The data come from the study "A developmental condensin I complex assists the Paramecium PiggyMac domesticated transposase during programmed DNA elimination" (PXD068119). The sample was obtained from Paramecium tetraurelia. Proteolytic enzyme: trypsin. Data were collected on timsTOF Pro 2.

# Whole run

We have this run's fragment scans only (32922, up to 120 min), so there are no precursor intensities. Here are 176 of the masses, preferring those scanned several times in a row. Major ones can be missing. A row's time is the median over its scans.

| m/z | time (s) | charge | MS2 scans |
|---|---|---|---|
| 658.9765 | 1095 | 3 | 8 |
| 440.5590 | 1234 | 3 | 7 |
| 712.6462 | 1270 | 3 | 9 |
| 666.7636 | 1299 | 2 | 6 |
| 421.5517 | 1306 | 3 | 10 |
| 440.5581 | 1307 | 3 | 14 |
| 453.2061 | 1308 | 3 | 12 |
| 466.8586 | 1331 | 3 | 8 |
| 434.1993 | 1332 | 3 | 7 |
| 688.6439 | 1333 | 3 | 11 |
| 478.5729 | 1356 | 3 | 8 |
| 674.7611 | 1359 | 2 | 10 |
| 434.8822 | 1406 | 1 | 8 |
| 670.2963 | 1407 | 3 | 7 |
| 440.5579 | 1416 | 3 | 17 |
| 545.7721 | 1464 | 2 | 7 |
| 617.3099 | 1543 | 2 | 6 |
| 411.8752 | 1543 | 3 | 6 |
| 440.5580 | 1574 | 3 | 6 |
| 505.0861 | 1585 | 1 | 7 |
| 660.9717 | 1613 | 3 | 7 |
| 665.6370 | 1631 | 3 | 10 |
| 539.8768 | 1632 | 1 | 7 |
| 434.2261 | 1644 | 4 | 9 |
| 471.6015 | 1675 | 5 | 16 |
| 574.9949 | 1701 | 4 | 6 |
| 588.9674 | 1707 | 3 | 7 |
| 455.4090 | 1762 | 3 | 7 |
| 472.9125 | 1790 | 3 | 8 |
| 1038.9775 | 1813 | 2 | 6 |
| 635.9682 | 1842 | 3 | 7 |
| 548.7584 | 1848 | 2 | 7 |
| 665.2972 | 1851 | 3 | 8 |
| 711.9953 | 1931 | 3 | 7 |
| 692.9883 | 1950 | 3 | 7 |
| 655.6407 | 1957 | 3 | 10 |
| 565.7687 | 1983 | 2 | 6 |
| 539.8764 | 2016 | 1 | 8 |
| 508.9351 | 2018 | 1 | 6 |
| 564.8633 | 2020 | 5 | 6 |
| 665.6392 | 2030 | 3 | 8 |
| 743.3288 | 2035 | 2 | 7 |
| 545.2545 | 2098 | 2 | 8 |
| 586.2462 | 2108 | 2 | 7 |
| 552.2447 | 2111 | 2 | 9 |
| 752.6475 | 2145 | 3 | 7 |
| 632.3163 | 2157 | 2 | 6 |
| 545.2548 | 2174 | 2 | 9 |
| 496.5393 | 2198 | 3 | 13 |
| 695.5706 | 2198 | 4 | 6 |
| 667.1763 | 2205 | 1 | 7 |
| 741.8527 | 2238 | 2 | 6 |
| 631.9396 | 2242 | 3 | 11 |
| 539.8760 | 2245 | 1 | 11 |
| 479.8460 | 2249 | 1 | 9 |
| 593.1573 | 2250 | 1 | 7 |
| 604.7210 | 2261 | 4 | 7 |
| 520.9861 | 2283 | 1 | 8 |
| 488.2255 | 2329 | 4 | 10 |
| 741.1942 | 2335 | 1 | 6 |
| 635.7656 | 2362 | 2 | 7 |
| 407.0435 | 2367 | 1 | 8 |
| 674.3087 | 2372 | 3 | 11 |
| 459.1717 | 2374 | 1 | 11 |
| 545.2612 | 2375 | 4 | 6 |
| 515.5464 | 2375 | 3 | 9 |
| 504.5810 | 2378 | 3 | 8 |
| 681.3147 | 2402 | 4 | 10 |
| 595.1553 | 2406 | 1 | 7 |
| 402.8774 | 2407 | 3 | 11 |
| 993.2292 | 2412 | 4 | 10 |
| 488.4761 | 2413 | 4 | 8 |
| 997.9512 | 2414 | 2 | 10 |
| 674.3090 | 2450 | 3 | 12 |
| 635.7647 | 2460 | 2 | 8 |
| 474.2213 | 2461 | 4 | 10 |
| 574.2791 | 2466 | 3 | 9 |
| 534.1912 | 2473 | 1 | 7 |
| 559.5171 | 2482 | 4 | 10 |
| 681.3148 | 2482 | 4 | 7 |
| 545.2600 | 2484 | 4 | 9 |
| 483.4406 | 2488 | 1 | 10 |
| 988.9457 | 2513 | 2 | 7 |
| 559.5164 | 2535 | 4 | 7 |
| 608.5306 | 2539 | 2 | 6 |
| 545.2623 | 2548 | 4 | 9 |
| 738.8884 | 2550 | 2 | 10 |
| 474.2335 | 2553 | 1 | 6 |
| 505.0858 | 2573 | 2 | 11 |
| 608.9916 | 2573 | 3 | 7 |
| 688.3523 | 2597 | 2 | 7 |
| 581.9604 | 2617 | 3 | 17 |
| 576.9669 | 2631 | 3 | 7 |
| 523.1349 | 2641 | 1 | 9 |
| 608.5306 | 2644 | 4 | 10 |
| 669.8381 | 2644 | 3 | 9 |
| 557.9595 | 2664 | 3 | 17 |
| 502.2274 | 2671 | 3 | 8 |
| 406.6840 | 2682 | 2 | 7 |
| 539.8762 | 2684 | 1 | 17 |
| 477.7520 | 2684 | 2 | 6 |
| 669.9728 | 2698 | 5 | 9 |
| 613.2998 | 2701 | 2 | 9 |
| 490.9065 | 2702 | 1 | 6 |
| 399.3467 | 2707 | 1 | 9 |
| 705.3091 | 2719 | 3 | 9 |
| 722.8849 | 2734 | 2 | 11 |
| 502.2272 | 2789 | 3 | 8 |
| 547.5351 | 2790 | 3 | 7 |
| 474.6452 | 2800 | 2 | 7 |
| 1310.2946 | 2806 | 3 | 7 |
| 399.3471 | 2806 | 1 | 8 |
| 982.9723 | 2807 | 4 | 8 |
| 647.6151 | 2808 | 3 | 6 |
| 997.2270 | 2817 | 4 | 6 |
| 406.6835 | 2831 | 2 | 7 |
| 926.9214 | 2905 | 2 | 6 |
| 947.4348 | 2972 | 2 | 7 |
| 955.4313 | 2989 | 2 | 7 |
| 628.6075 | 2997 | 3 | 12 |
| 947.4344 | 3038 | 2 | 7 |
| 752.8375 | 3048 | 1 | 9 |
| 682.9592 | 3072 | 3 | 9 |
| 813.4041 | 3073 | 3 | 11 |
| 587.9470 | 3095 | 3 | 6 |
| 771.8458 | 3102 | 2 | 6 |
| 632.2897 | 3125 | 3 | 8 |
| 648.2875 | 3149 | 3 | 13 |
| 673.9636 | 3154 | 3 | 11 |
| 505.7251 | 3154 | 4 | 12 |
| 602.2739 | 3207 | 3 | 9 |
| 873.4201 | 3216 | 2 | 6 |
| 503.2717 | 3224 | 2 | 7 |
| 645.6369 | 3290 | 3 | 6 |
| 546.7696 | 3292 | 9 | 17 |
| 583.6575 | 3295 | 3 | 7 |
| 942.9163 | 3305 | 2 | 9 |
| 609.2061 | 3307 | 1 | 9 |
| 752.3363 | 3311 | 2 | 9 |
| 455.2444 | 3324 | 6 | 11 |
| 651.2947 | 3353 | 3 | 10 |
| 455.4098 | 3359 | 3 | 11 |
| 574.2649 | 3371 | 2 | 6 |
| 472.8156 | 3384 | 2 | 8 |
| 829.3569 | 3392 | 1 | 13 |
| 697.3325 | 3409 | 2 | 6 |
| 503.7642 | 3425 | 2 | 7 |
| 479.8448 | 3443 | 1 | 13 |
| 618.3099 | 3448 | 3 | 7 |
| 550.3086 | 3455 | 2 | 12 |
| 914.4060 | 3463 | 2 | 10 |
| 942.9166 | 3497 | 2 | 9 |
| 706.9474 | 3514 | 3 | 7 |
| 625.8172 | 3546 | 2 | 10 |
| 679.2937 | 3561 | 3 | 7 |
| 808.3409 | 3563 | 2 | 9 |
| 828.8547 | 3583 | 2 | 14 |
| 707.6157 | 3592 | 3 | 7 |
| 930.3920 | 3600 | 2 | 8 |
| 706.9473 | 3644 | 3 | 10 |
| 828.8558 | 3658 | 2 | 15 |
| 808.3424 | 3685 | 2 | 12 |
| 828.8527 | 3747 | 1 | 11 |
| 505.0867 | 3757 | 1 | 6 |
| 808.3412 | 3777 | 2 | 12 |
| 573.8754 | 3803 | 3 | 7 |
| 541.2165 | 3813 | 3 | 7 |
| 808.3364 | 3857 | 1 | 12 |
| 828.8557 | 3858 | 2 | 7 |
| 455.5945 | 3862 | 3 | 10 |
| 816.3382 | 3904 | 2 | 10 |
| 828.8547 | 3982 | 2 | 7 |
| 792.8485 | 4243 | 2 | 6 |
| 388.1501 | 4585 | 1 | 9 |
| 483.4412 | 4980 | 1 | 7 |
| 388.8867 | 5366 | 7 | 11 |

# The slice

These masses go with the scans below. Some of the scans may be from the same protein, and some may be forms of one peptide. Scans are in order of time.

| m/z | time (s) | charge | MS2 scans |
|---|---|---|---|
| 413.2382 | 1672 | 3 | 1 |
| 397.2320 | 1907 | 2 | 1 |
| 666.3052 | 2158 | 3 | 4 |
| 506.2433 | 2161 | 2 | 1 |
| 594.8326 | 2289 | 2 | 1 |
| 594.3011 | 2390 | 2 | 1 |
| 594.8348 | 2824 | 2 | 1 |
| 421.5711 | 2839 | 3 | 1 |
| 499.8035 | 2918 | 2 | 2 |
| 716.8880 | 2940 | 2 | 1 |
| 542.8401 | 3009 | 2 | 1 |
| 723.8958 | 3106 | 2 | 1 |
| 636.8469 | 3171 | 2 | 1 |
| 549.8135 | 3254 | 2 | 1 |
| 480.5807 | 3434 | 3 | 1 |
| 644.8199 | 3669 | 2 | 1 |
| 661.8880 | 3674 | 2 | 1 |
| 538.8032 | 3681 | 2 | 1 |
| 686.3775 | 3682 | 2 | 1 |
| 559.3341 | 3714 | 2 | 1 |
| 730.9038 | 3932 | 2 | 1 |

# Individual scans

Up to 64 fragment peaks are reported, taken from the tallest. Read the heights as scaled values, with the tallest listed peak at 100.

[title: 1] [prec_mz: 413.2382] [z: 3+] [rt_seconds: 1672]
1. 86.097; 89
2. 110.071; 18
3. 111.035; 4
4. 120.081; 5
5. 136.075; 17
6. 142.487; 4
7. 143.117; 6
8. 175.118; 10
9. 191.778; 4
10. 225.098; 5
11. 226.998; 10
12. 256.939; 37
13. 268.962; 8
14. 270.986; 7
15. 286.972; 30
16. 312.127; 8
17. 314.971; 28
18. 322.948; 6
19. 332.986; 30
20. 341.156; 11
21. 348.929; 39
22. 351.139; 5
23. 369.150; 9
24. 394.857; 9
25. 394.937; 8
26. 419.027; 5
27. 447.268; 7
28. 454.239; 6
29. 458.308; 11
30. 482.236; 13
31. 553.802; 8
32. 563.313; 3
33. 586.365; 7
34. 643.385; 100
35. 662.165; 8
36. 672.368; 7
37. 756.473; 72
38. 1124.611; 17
Match: LGSSHLGQAVLR
Reliability: confident
Source protein: Uncharacterized protein (GSPATT00011715001, A0CZC5)
Annotation:
y6 643.385
immonium L/I 86.097
y7 756.473
immonium H 110.071
y11 1124.611
b5 482.236
y4 458.308
y1 175.118
int GSSH 369.150
y11-H2O++ 553.802
int SSH 312.127
y8++ 447.268
y5 586.365
a2 143.117
a5 454.239
int SH 225.098

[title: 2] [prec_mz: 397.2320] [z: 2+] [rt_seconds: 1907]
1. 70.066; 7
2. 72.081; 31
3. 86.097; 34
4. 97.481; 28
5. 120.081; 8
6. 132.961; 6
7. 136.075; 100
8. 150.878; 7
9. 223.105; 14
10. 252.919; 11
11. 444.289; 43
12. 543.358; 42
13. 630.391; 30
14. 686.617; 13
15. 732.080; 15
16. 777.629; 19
Match: YSVGIVR
Reliability: fairly confident
Source protein: Phosphofructokinase domain-containing protein (GSPATT00020970001, A0DWB1)
Annotation:
immonium Y 136.075
y4 444.289
y5 543.358
immonium L/I 86.097
immonium V 72.081
y6 630.391
a2 223.105

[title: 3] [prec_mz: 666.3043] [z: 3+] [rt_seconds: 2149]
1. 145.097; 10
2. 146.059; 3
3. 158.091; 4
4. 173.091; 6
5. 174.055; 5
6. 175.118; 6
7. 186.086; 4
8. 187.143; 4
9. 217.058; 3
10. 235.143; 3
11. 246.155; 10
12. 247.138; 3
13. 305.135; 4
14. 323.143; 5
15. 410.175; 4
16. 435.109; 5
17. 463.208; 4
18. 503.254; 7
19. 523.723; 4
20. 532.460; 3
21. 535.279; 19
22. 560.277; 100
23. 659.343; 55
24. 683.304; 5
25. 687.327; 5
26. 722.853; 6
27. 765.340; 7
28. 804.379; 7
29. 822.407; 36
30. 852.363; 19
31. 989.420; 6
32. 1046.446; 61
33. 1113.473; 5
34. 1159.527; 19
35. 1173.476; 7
Match: ATGC[Carbamidomethyl]YATIIGHSDDGTTTR
Reliability: confident
Source protein: Uncharacterized protein (GSPATT00033946001, A0C103)
Annotation:
y10 1046.446
y8 852.363
y11 1159.527
y5 535.279
a2 145.097
y7 765.340
y15++ 804.379
y9 989.420
y1 175.118
y14++ 722.853
b2 173.091
y13++ 687.327
y1-NH3 158.091
y10++ 523.723

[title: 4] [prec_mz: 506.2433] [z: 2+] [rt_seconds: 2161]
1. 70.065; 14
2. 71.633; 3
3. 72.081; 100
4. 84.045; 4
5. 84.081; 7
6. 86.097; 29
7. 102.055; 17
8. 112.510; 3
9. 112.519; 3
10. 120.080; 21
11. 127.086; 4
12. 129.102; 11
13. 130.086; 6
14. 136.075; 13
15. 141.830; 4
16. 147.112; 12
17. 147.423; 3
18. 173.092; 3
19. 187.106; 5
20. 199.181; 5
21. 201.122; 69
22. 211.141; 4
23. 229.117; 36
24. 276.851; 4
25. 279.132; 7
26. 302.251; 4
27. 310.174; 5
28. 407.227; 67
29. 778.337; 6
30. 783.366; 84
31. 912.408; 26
Match: VEFNDPYK
Reliability: confident
Source protein: Uncharacterized protein (GSPATT00033946001, A0C103)
Annotation:
immonium V 72.081
y6 783.366
a2 201.122
y3 407.227
b2 229.117
y7 912.408
immonium F 120.080
immonium E 102.055
immonium P 70.065
immonium Y 136.075
y1 147.112
y1-H2O 129.102
immonium K-NH3 84.081
y1-NH3 130.086
y2 310.174
immonium E-H2O 84.045

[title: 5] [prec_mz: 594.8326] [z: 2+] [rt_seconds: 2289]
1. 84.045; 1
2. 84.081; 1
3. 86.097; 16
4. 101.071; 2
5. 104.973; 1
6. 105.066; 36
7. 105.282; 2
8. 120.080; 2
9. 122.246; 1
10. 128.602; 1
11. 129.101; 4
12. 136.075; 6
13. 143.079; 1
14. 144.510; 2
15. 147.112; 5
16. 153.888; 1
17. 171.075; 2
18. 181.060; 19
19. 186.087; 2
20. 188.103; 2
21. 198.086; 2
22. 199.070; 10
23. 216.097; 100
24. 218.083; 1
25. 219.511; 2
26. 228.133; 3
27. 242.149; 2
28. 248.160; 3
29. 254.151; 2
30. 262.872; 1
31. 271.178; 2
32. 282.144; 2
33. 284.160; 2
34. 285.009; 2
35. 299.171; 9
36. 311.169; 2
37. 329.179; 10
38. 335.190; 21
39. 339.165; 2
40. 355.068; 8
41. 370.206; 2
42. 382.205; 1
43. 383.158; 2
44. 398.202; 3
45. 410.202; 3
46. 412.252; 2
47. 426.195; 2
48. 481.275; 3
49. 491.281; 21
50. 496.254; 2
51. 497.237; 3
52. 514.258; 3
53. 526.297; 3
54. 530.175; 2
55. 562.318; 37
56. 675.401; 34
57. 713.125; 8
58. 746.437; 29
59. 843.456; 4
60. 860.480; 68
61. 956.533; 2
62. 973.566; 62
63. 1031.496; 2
Match: SQLNALAGVSTK
Reliability: confident
Source protein: Uncharacterized protein (GSPATT00011715001, A0CZC5)
Annotation:
b2 216.097
y9 860.480
y10 973.566
y6 562.318
y7 675.401
y8 746.437
y5 491.281
y3 335.190
immonium L/I 86.097
b2-NH3 199.070
b3 329.179
int LNA 299.171
y1 147.112
y1-H2O 129.101
y9-NH3 843.456
b5 514.258
y2 248.160
b5-NH3 497.237
int LN 228.133
a2 188.103
y10-NH3 956.533
b2-H2O 198.086
int NALA 370.206
int QL 242.149
b4-NH3 426.195
int LNAL 412.252
b5-H2O 496.254
b3-H2O 311.169
int NA 186.087
immonium Q 101.071
immonium K-NH3 84.081
immonium Q-NH3 84.045

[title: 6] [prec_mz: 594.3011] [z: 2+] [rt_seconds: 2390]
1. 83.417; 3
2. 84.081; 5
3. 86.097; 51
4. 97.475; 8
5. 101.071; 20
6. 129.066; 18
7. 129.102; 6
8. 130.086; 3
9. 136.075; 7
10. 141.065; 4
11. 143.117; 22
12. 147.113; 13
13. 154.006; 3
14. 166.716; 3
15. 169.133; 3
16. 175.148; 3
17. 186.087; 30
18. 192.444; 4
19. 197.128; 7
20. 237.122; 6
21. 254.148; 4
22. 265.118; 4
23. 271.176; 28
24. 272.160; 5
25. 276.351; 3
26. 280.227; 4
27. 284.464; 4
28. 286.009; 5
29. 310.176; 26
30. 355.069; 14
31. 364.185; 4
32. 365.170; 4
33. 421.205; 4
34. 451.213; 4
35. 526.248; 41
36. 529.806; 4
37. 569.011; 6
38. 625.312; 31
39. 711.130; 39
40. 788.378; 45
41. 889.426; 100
Match: GAGLTYVSEYK
Reliability: confident
Source protein: Uncharacterized protein (GSPATT00000201001, A0BB49)
Annotation:
y7 889.426
immonium L/I 86.097
y6 788.378
y4 526.248
y5 625.312
b3 186.087
y2 310.176
a2 101.071
b2 129.066
y1 147.113
immonium Y 136.075
y1-H2O 129.102
int TY-CO 237.122
int GLT 272.160
immonium K-NH3 84.081
int TY 265.118
int GLT-H2O 254.148
y3-H2O 421.205
int TYV 364.185
y1-NH3 130.086

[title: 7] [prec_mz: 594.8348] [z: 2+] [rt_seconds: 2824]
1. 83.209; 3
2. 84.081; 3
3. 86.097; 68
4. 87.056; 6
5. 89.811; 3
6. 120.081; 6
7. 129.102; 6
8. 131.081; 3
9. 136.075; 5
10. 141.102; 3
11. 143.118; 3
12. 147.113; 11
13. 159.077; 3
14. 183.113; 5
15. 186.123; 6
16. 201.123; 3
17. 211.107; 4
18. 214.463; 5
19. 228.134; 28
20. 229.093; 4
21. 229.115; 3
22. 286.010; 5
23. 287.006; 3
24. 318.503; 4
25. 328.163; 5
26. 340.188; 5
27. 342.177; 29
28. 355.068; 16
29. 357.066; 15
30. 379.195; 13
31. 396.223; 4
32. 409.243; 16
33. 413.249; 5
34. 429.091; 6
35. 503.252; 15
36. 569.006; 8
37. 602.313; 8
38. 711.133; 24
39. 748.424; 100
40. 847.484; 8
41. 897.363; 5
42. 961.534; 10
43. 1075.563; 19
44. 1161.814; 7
Match: INNVPLEYVK
Reliability: confident
Source protein: Dihydrolipoamide acetyltransferase component of pyruvate dehydrogenase complex (GSPATT00001431001, A0CWR1)
Annotation:
y6 748.424
immonium L/I 86.097
b3 342.177
b2 228.134
y3 409.243
int PLEY 503.252
y1 147.113
y8 961.534
y7 847.484
y1-H2O 129.102
immonium N 87.056
int PLE 340.188
immonium Y 136.075
int NNV 328.163
int NN 229.093
b2-NH3 211.107
immonium K-NH3 84.081

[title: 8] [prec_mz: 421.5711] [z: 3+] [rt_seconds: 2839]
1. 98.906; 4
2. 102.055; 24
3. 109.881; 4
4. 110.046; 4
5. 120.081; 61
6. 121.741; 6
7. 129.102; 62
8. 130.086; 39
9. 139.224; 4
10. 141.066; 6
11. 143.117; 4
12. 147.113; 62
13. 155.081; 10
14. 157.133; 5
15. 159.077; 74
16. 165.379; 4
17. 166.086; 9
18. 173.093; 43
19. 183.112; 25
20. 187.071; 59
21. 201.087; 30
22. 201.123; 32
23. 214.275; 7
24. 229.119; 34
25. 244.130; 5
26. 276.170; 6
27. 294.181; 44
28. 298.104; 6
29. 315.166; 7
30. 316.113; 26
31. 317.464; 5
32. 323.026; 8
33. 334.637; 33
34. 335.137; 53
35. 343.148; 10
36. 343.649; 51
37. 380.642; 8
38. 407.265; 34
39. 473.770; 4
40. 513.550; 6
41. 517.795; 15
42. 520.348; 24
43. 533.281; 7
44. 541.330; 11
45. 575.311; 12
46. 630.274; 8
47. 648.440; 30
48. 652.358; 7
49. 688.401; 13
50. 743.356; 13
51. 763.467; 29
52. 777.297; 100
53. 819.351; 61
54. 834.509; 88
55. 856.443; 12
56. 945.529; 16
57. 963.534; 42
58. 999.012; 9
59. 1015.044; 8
Match: LDAEADKILFK
Reliability: confident
Source protein: Transmembrane protein (GSPATT00027040001, A0EHC5)
Annotation:
y7 834.509
int DA-CO 159.077
y1 147.113
y1-H2O 129.102
immonium F 120.081
int DA 187.071
y2 294.181
int AE-CO 173.093
y1-NH3 130.086
y3 407.265
b2 229.119
a2 201.123
int AE 201.087
y5 648.440
y6 763.467
int DAE 316.113
y4 520.348
immonium E 102.055
y8-H2O 945.529
y9++ 517.795
b7 743.356
y10++ 575.311
b8 856.443
int ADK 315.166
int DAE-H2O 298.104
y2-H2O 276.170
int DK 244.130
y8-NH3++ 473.770

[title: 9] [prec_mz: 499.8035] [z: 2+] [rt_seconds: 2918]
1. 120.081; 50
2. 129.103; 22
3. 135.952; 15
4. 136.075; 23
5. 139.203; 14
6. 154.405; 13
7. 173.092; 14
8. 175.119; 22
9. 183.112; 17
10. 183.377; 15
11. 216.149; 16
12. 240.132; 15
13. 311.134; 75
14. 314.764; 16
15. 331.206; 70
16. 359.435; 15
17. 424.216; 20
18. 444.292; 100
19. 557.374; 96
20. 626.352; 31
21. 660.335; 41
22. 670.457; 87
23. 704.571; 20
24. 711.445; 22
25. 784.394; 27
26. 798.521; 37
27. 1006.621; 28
Match: EAQLILGVR
Reliability: confident
Source protein: J domain-containing protein (GSPATT00025753001, A0EDP2)
Annotation:
y4 444.292
y5 557.374
y6 670.457
b3-H2O 311.134
y3 331.206
y7 798.521
y1 175.119
b4-H2O 424.216
a2 173.092

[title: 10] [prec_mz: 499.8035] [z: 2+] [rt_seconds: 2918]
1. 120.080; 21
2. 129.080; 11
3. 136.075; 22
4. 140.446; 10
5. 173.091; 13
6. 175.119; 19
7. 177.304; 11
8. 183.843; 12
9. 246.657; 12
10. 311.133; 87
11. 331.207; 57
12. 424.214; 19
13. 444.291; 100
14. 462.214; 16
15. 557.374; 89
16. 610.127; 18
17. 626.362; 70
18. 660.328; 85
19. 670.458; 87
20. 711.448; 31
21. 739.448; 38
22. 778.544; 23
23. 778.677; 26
The same precursor as scan 9 and at about the same time. Shared peaks include that scan's y1, y3, y4, y5 and y6.
Match: EAQLILGVR
Reliability: confident
Source protein: J domain-containing protein (GSPATT00025753001, A0EDP2)
Annotation:
y4 444.291
y5 557.374
b3-H2O 311.133
y6 670.458
y3 331.207
y1 175.119
b4-H2O 424.214
a2 173.091

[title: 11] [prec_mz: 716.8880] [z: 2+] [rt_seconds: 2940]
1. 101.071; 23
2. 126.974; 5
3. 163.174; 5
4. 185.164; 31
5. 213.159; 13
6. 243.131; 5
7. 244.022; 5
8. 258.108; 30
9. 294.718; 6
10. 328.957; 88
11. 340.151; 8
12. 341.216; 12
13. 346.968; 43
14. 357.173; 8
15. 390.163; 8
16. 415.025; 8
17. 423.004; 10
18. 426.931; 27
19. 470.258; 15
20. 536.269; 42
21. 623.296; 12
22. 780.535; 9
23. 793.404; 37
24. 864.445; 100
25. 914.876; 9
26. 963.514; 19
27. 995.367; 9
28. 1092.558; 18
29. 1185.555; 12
Match: VIQEVAGLSPYEK
Reliability: confident
Source protein: 60S ribosomal protein L36 (GSPATT00009445001, A0CQN0)
Annotation:
y8 864.445
y4 536.269
y7 793.404
a2 185.164
int QE 258.108
immonium Q 101.071
y9 963.514
y10 1092.558
b4 470.258
b2 213.159
y5 623.296
b3 341.216
int PYE 390.163
int QEV 357.173

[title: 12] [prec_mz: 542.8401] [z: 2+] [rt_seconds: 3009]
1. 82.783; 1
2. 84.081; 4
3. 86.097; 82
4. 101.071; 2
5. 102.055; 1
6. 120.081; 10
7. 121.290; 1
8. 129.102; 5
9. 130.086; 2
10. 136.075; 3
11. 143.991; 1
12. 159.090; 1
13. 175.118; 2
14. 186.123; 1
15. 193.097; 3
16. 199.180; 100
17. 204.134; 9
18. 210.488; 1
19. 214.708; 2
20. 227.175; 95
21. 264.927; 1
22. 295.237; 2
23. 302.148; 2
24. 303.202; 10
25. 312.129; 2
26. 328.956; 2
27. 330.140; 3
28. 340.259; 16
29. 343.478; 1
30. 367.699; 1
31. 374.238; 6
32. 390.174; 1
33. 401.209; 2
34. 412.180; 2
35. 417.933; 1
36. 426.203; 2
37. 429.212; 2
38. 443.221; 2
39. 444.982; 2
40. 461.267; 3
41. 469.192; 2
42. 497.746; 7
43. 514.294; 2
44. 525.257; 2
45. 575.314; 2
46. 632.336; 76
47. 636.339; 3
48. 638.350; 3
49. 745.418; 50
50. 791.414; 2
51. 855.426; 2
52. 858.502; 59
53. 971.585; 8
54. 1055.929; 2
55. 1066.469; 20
Match: ILLIGNSAVGK
Reliability: confident
Source protein: Chromosome undetermined scaffold_62, whole genome shotgun sequence (rab_B22, Q3SDL5)
Annotation:
a2 199.180
b2 227.175
immonium L/I 86.097
y7 632.336
y9 858.502
y8 745.418
b3 340.259
y3 303.202
y2 204.134
y10 971.585
y4 374.238
y1-H2O 129.102
immonium K-NH3 84.081
y5 461.267
int GNSA 330.140
y6 575.314
y1-NH3 130.086
y2-H2O 186.123

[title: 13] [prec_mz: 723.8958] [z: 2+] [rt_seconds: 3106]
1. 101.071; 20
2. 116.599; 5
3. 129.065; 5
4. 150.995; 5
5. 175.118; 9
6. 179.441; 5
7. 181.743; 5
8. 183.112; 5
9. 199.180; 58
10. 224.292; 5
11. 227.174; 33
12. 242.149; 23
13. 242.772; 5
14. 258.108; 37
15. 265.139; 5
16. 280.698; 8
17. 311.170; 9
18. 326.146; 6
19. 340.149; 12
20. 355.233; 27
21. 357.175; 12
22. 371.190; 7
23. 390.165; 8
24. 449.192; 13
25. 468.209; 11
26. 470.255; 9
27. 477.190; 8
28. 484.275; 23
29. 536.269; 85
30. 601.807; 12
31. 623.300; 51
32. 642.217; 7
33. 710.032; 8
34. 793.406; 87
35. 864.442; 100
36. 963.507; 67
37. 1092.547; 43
Match: IIQEVAGLSPYEK
Reliability: confident
Source protein: a variant or close relative of 60S ribosomal protein L36 (GSPATT00009445001, A0CQN0)
Annotation:
y8 864.442
y7 793.406
y4 536.269
y9 963.507
a2 199.180
y5 623.300
y10 1092.547
int QE 258.108
b2 227.174
b3 355.233
b4 484.275
int IQ 242.149
immonium Q 101.071
int QEV 357.175
y11-H2O++ 601.807
int IQEV 470.255
int PYE 390.165
int IQE 371.190
int AG 129.065

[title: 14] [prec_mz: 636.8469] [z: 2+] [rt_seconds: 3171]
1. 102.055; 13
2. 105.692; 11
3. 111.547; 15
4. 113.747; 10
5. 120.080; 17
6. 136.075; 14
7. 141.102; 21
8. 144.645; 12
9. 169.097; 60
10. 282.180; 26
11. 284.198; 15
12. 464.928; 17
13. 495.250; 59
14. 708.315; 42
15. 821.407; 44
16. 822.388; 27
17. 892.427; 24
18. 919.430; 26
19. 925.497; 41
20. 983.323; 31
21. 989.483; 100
Match: LGLPALSPTM[Oxidation]EK
Reliability: fairly confident
Source protein: Dihydrolipoamide acetyltransferase component of pyruvate dehydrogenase complex (GSPATT00001431001, A0CWR1)
Annotation:
y9 989.483
int PA 169.097
y9++ 495.250
y7 821.407
y6 708.315
y9-CH4SO 925.497
int LPA 282.180
y8 892.427
int PA-CO 141.102
b3 284.198
immonium E 102.055

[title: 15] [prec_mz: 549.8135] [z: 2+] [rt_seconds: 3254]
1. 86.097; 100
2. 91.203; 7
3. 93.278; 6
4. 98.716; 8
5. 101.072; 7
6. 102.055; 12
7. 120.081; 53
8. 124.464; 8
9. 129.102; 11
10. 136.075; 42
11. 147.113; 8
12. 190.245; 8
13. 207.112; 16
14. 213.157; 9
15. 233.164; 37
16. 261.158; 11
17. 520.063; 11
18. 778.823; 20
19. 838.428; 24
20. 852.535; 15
Match: not identified

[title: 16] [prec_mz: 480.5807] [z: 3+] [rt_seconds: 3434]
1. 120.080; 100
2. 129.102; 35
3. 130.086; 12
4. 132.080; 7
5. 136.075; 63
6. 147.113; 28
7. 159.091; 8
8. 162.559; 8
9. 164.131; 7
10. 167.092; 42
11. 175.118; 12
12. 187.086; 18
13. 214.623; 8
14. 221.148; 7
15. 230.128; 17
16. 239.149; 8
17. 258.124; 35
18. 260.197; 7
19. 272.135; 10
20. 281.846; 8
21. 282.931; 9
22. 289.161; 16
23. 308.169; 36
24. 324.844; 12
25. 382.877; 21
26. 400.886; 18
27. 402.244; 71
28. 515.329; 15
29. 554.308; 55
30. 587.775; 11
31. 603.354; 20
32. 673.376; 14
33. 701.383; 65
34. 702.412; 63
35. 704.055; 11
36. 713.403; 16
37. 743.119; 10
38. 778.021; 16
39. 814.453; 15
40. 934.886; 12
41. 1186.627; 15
Match: unassigned

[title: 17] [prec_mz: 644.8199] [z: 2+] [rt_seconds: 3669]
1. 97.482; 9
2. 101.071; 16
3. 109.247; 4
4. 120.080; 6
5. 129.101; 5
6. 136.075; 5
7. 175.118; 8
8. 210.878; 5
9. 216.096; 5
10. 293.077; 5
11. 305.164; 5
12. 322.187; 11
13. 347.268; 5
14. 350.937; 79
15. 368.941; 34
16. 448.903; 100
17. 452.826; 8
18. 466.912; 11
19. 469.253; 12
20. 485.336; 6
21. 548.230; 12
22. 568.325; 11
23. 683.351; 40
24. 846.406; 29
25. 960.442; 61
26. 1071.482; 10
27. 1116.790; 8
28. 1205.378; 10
Match: LSQNYDVFFR
Reliability: confident
Source protein: Uncharacterized protein (GSPATT00011715001, A0CZC5)
Annotation:
y7 960.442
y5 683.351
y6 846.406
immonium Q 101.071
y3 469.253
y4 568.325
y2 322.187
y8-NH3 1071.482
y1 175.118
immonium F 120.080
immonium Y 136.075
y2-NH3 305.164

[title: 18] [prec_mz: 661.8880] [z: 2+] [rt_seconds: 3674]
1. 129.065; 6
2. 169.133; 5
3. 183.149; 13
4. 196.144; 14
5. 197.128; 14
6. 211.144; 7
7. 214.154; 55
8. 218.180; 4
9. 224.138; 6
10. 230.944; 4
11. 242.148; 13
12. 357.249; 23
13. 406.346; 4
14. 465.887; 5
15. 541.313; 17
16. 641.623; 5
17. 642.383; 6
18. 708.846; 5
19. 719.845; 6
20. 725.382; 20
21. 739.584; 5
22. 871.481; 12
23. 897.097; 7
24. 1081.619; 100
Match: QIPLTQGIDPLK
Reliability: fairly confident
Source protein: Outer arm dynein beta heavy chain (Q94709)
Annotation:
y10 1081.619
a2 214.154
y3 357.249
y10++ 541.313
b2 242.148
int IP-CO 183.149
y8 871.481
int IP 211.144
b2-H2O 224.138
y6 642.383

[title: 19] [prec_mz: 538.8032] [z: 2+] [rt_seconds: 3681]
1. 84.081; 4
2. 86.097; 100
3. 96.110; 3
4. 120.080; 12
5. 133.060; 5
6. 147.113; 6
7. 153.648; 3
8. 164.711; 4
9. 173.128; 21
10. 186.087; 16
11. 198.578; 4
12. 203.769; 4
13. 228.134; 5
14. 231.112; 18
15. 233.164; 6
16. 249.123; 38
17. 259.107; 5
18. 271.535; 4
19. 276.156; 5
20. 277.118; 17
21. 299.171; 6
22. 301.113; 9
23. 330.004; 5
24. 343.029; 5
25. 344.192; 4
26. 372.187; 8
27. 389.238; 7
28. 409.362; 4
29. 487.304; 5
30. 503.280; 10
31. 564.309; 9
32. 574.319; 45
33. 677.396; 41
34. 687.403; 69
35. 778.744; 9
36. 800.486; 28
Match: EFILANLEK
Reliability: confident
Source protein: Chromosome undetermined scaffold_1, whole genome shotgun sequence (GSPATT00000551001, Q6BGL2)
Annotation:
immonium L/I 86.097
y6 687.403
b5 574.319
a2 249.123
y7 800.486
b2 277.118
int AN 186.087
immonium F 120.080
b4 503.280
b3-H2O 372.187
y3 389.238
int LAN 299.171
y1 147.113
y2 276.156
int NL 228.134
b2-H2O 259.107
immonium K-NH3 84.081

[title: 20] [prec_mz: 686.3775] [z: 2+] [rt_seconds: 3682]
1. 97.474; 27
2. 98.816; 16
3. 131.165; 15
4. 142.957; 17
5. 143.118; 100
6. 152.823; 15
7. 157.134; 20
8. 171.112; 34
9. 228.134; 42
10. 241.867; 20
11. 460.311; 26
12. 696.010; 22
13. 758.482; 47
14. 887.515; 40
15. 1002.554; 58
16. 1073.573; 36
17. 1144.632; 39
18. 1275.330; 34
Match: GIGAADEGIQSILK
Reliability: confident
Source protein: Proteasome subunit alpha type (GSPATT00035566001, A0C6M0)
Annotation:
a2 143.118
y9 1002.554
y7 758.482
b3 228.134
y8 887.515
y11 1144.632
y10 1073.573
b2 171.112
y4 460.311

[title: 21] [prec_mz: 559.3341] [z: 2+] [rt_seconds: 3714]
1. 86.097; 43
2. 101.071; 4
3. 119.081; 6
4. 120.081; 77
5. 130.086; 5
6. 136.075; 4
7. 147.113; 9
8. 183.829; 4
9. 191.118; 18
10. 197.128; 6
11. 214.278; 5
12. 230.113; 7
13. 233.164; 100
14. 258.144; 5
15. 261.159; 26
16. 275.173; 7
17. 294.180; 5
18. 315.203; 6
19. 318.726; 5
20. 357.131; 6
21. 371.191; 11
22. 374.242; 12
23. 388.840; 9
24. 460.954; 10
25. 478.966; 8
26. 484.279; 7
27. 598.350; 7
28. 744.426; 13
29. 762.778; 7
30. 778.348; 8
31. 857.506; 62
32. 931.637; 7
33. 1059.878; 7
Match: FILEQIVQK
Reliability: confident
Source protein: S1 motif domain-containing protein (GSPATT00008799001, A0CNJ0)
Annotation:
a2 233.164
immonium F 120.081
y7 857.506
immonium L/I 86.097
b2 261.159
b6 744.426
b3 374.242
int LEQ 371.191
y1 147.113
y2 275.173
y5-NH3 598.350
y1-NH3 130.086
y2-NH3 258.144
immonium Q 101.071

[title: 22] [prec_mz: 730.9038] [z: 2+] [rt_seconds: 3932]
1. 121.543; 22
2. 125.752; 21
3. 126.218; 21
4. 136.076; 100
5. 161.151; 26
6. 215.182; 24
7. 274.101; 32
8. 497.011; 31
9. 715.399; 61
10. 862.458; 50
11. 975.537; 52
Match: SDAVILFPSTVSPK
Reliability: fairly confident
Source protein: Rieske domain-containing protein (GSPATT00008811001, A0CNK2)
Annotation:
y7 715.399
y9 975.537
y8 862.458
b3 274.101

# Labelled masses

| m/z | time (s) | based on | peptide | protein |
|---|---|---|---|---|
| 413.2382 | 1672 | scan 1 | LGSSHLGQAVLR | Uncharacterized protein (A0CZC5) |
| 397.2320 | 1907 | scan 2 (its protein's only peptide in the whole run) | YSVGIVR | Phosphofructokinase domain-containing protein (A0DWB1) (rests on one peptide) |
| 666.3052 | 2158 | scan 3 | ATGC[Carbamidomethyl]YATIIGHSDDGTTTR | Uncharacterized protein (A0C103) |
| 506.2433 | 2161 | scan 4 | VEFNDPYK | Uncharacterized protein (A0C103) |
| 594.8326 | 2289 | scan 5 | SQLNALAGVSTK | Uncharacterized protein (A0CZC5) |
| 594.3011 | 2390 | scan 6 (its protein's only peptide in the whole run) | GAGLTYVSEYK | Uncharacterized protein (A0BB49) (rests on one peptide) |
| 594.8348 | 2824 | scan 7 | INNVPLEYVK | Dihydrolipoamide acetyltransferase component of pyruvate dehydrogenase complex (A0CWR1) |
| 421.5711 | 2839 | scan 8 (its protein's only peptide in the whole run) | LDAEADKILFK | Transmembrane protein (A0EHC5) (rests on one peptide) |
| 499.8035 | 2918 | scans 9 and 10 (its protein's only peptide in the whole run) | EAQLILGVR | J domain-containing protein (A0EDP2) (rests on one peptide) |
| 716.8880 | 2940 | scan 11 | VIQEVAGLSPYEK | 60S ribosomal protein L36 (A0CQN0) |
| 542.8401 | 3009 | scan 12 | ILLIGNSAVGK | Chromosome undetermined scaffold_62, whole genome shotgun sequence (Q3SDL5) |
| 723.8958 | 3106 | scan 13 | IIQEVAGLSPYEK | a variant or close relative of 60S ribosomal protein L36 (A0CQN0) |
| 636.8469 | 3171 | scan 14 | LGLPALSPTM[Oxidation]EK | Dihydrolipoamide acetyltransferase component of pyruvate dehydrogenase complex (A0CWR1) |
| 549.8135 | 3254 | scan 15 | unassigned | - |
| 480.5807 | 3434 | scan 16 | unassigned | - |
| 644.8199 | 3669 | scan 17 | LSQNYDVFFR | Uncharacterized protein (A0CZC5) |
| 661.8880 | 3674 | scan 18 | QIPLTQGIDPLK | Outer arm dynein beta heavy chain (Q94709) |
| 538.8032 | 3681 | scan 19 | EFILANLEK | Chromosome undetermined scaffold_1, whole genome shotgun sequence (Q6BGL2) |
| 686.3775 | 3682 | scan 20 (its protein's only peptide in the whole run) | GIGAADEGIQSILK | Proteasome subunit alpha type (A0C6M0) (rests on one peptide) |
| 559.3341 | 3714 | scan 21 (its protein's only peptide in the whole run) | FILEQIVQK | S1 motif domain-containing protein (A0CNJ0) (rests on one peptide) |
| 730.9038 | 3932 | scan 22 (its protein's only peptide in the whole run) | SDAVILFPSTVSPK | Rieske domain-containing protein (A0CNK2) (rests on one peptide) |

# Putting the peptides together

- Scans 1, 5 and 17: 3 peptides of Uncharacterized protein (GSPATT00011715001, A0CZC5). These scans cover residues 110-121, 184-193 and 237-248 of its 310 residues.
- Scans 3 and 4: 2 peptides of Uncharacterized protein (GSPATT00033946001, A0C103). These scans cover residues 62-69 and 130-148 of its 267 residues.
- Scans 7 and 14: 2 peptides of Dihydrolipoamide acetyltransferase component of pyruvate dehydrogenase complex (GSPATT00001431001, A0CWR1). These scans cover residues 177-188 and 317-326 of its 628 residues.
- Scans 11 and 13: 2 peptides of 60S ribosomal protein L36 (GSPATT00009445001, A0CQN0) or of its close relatives.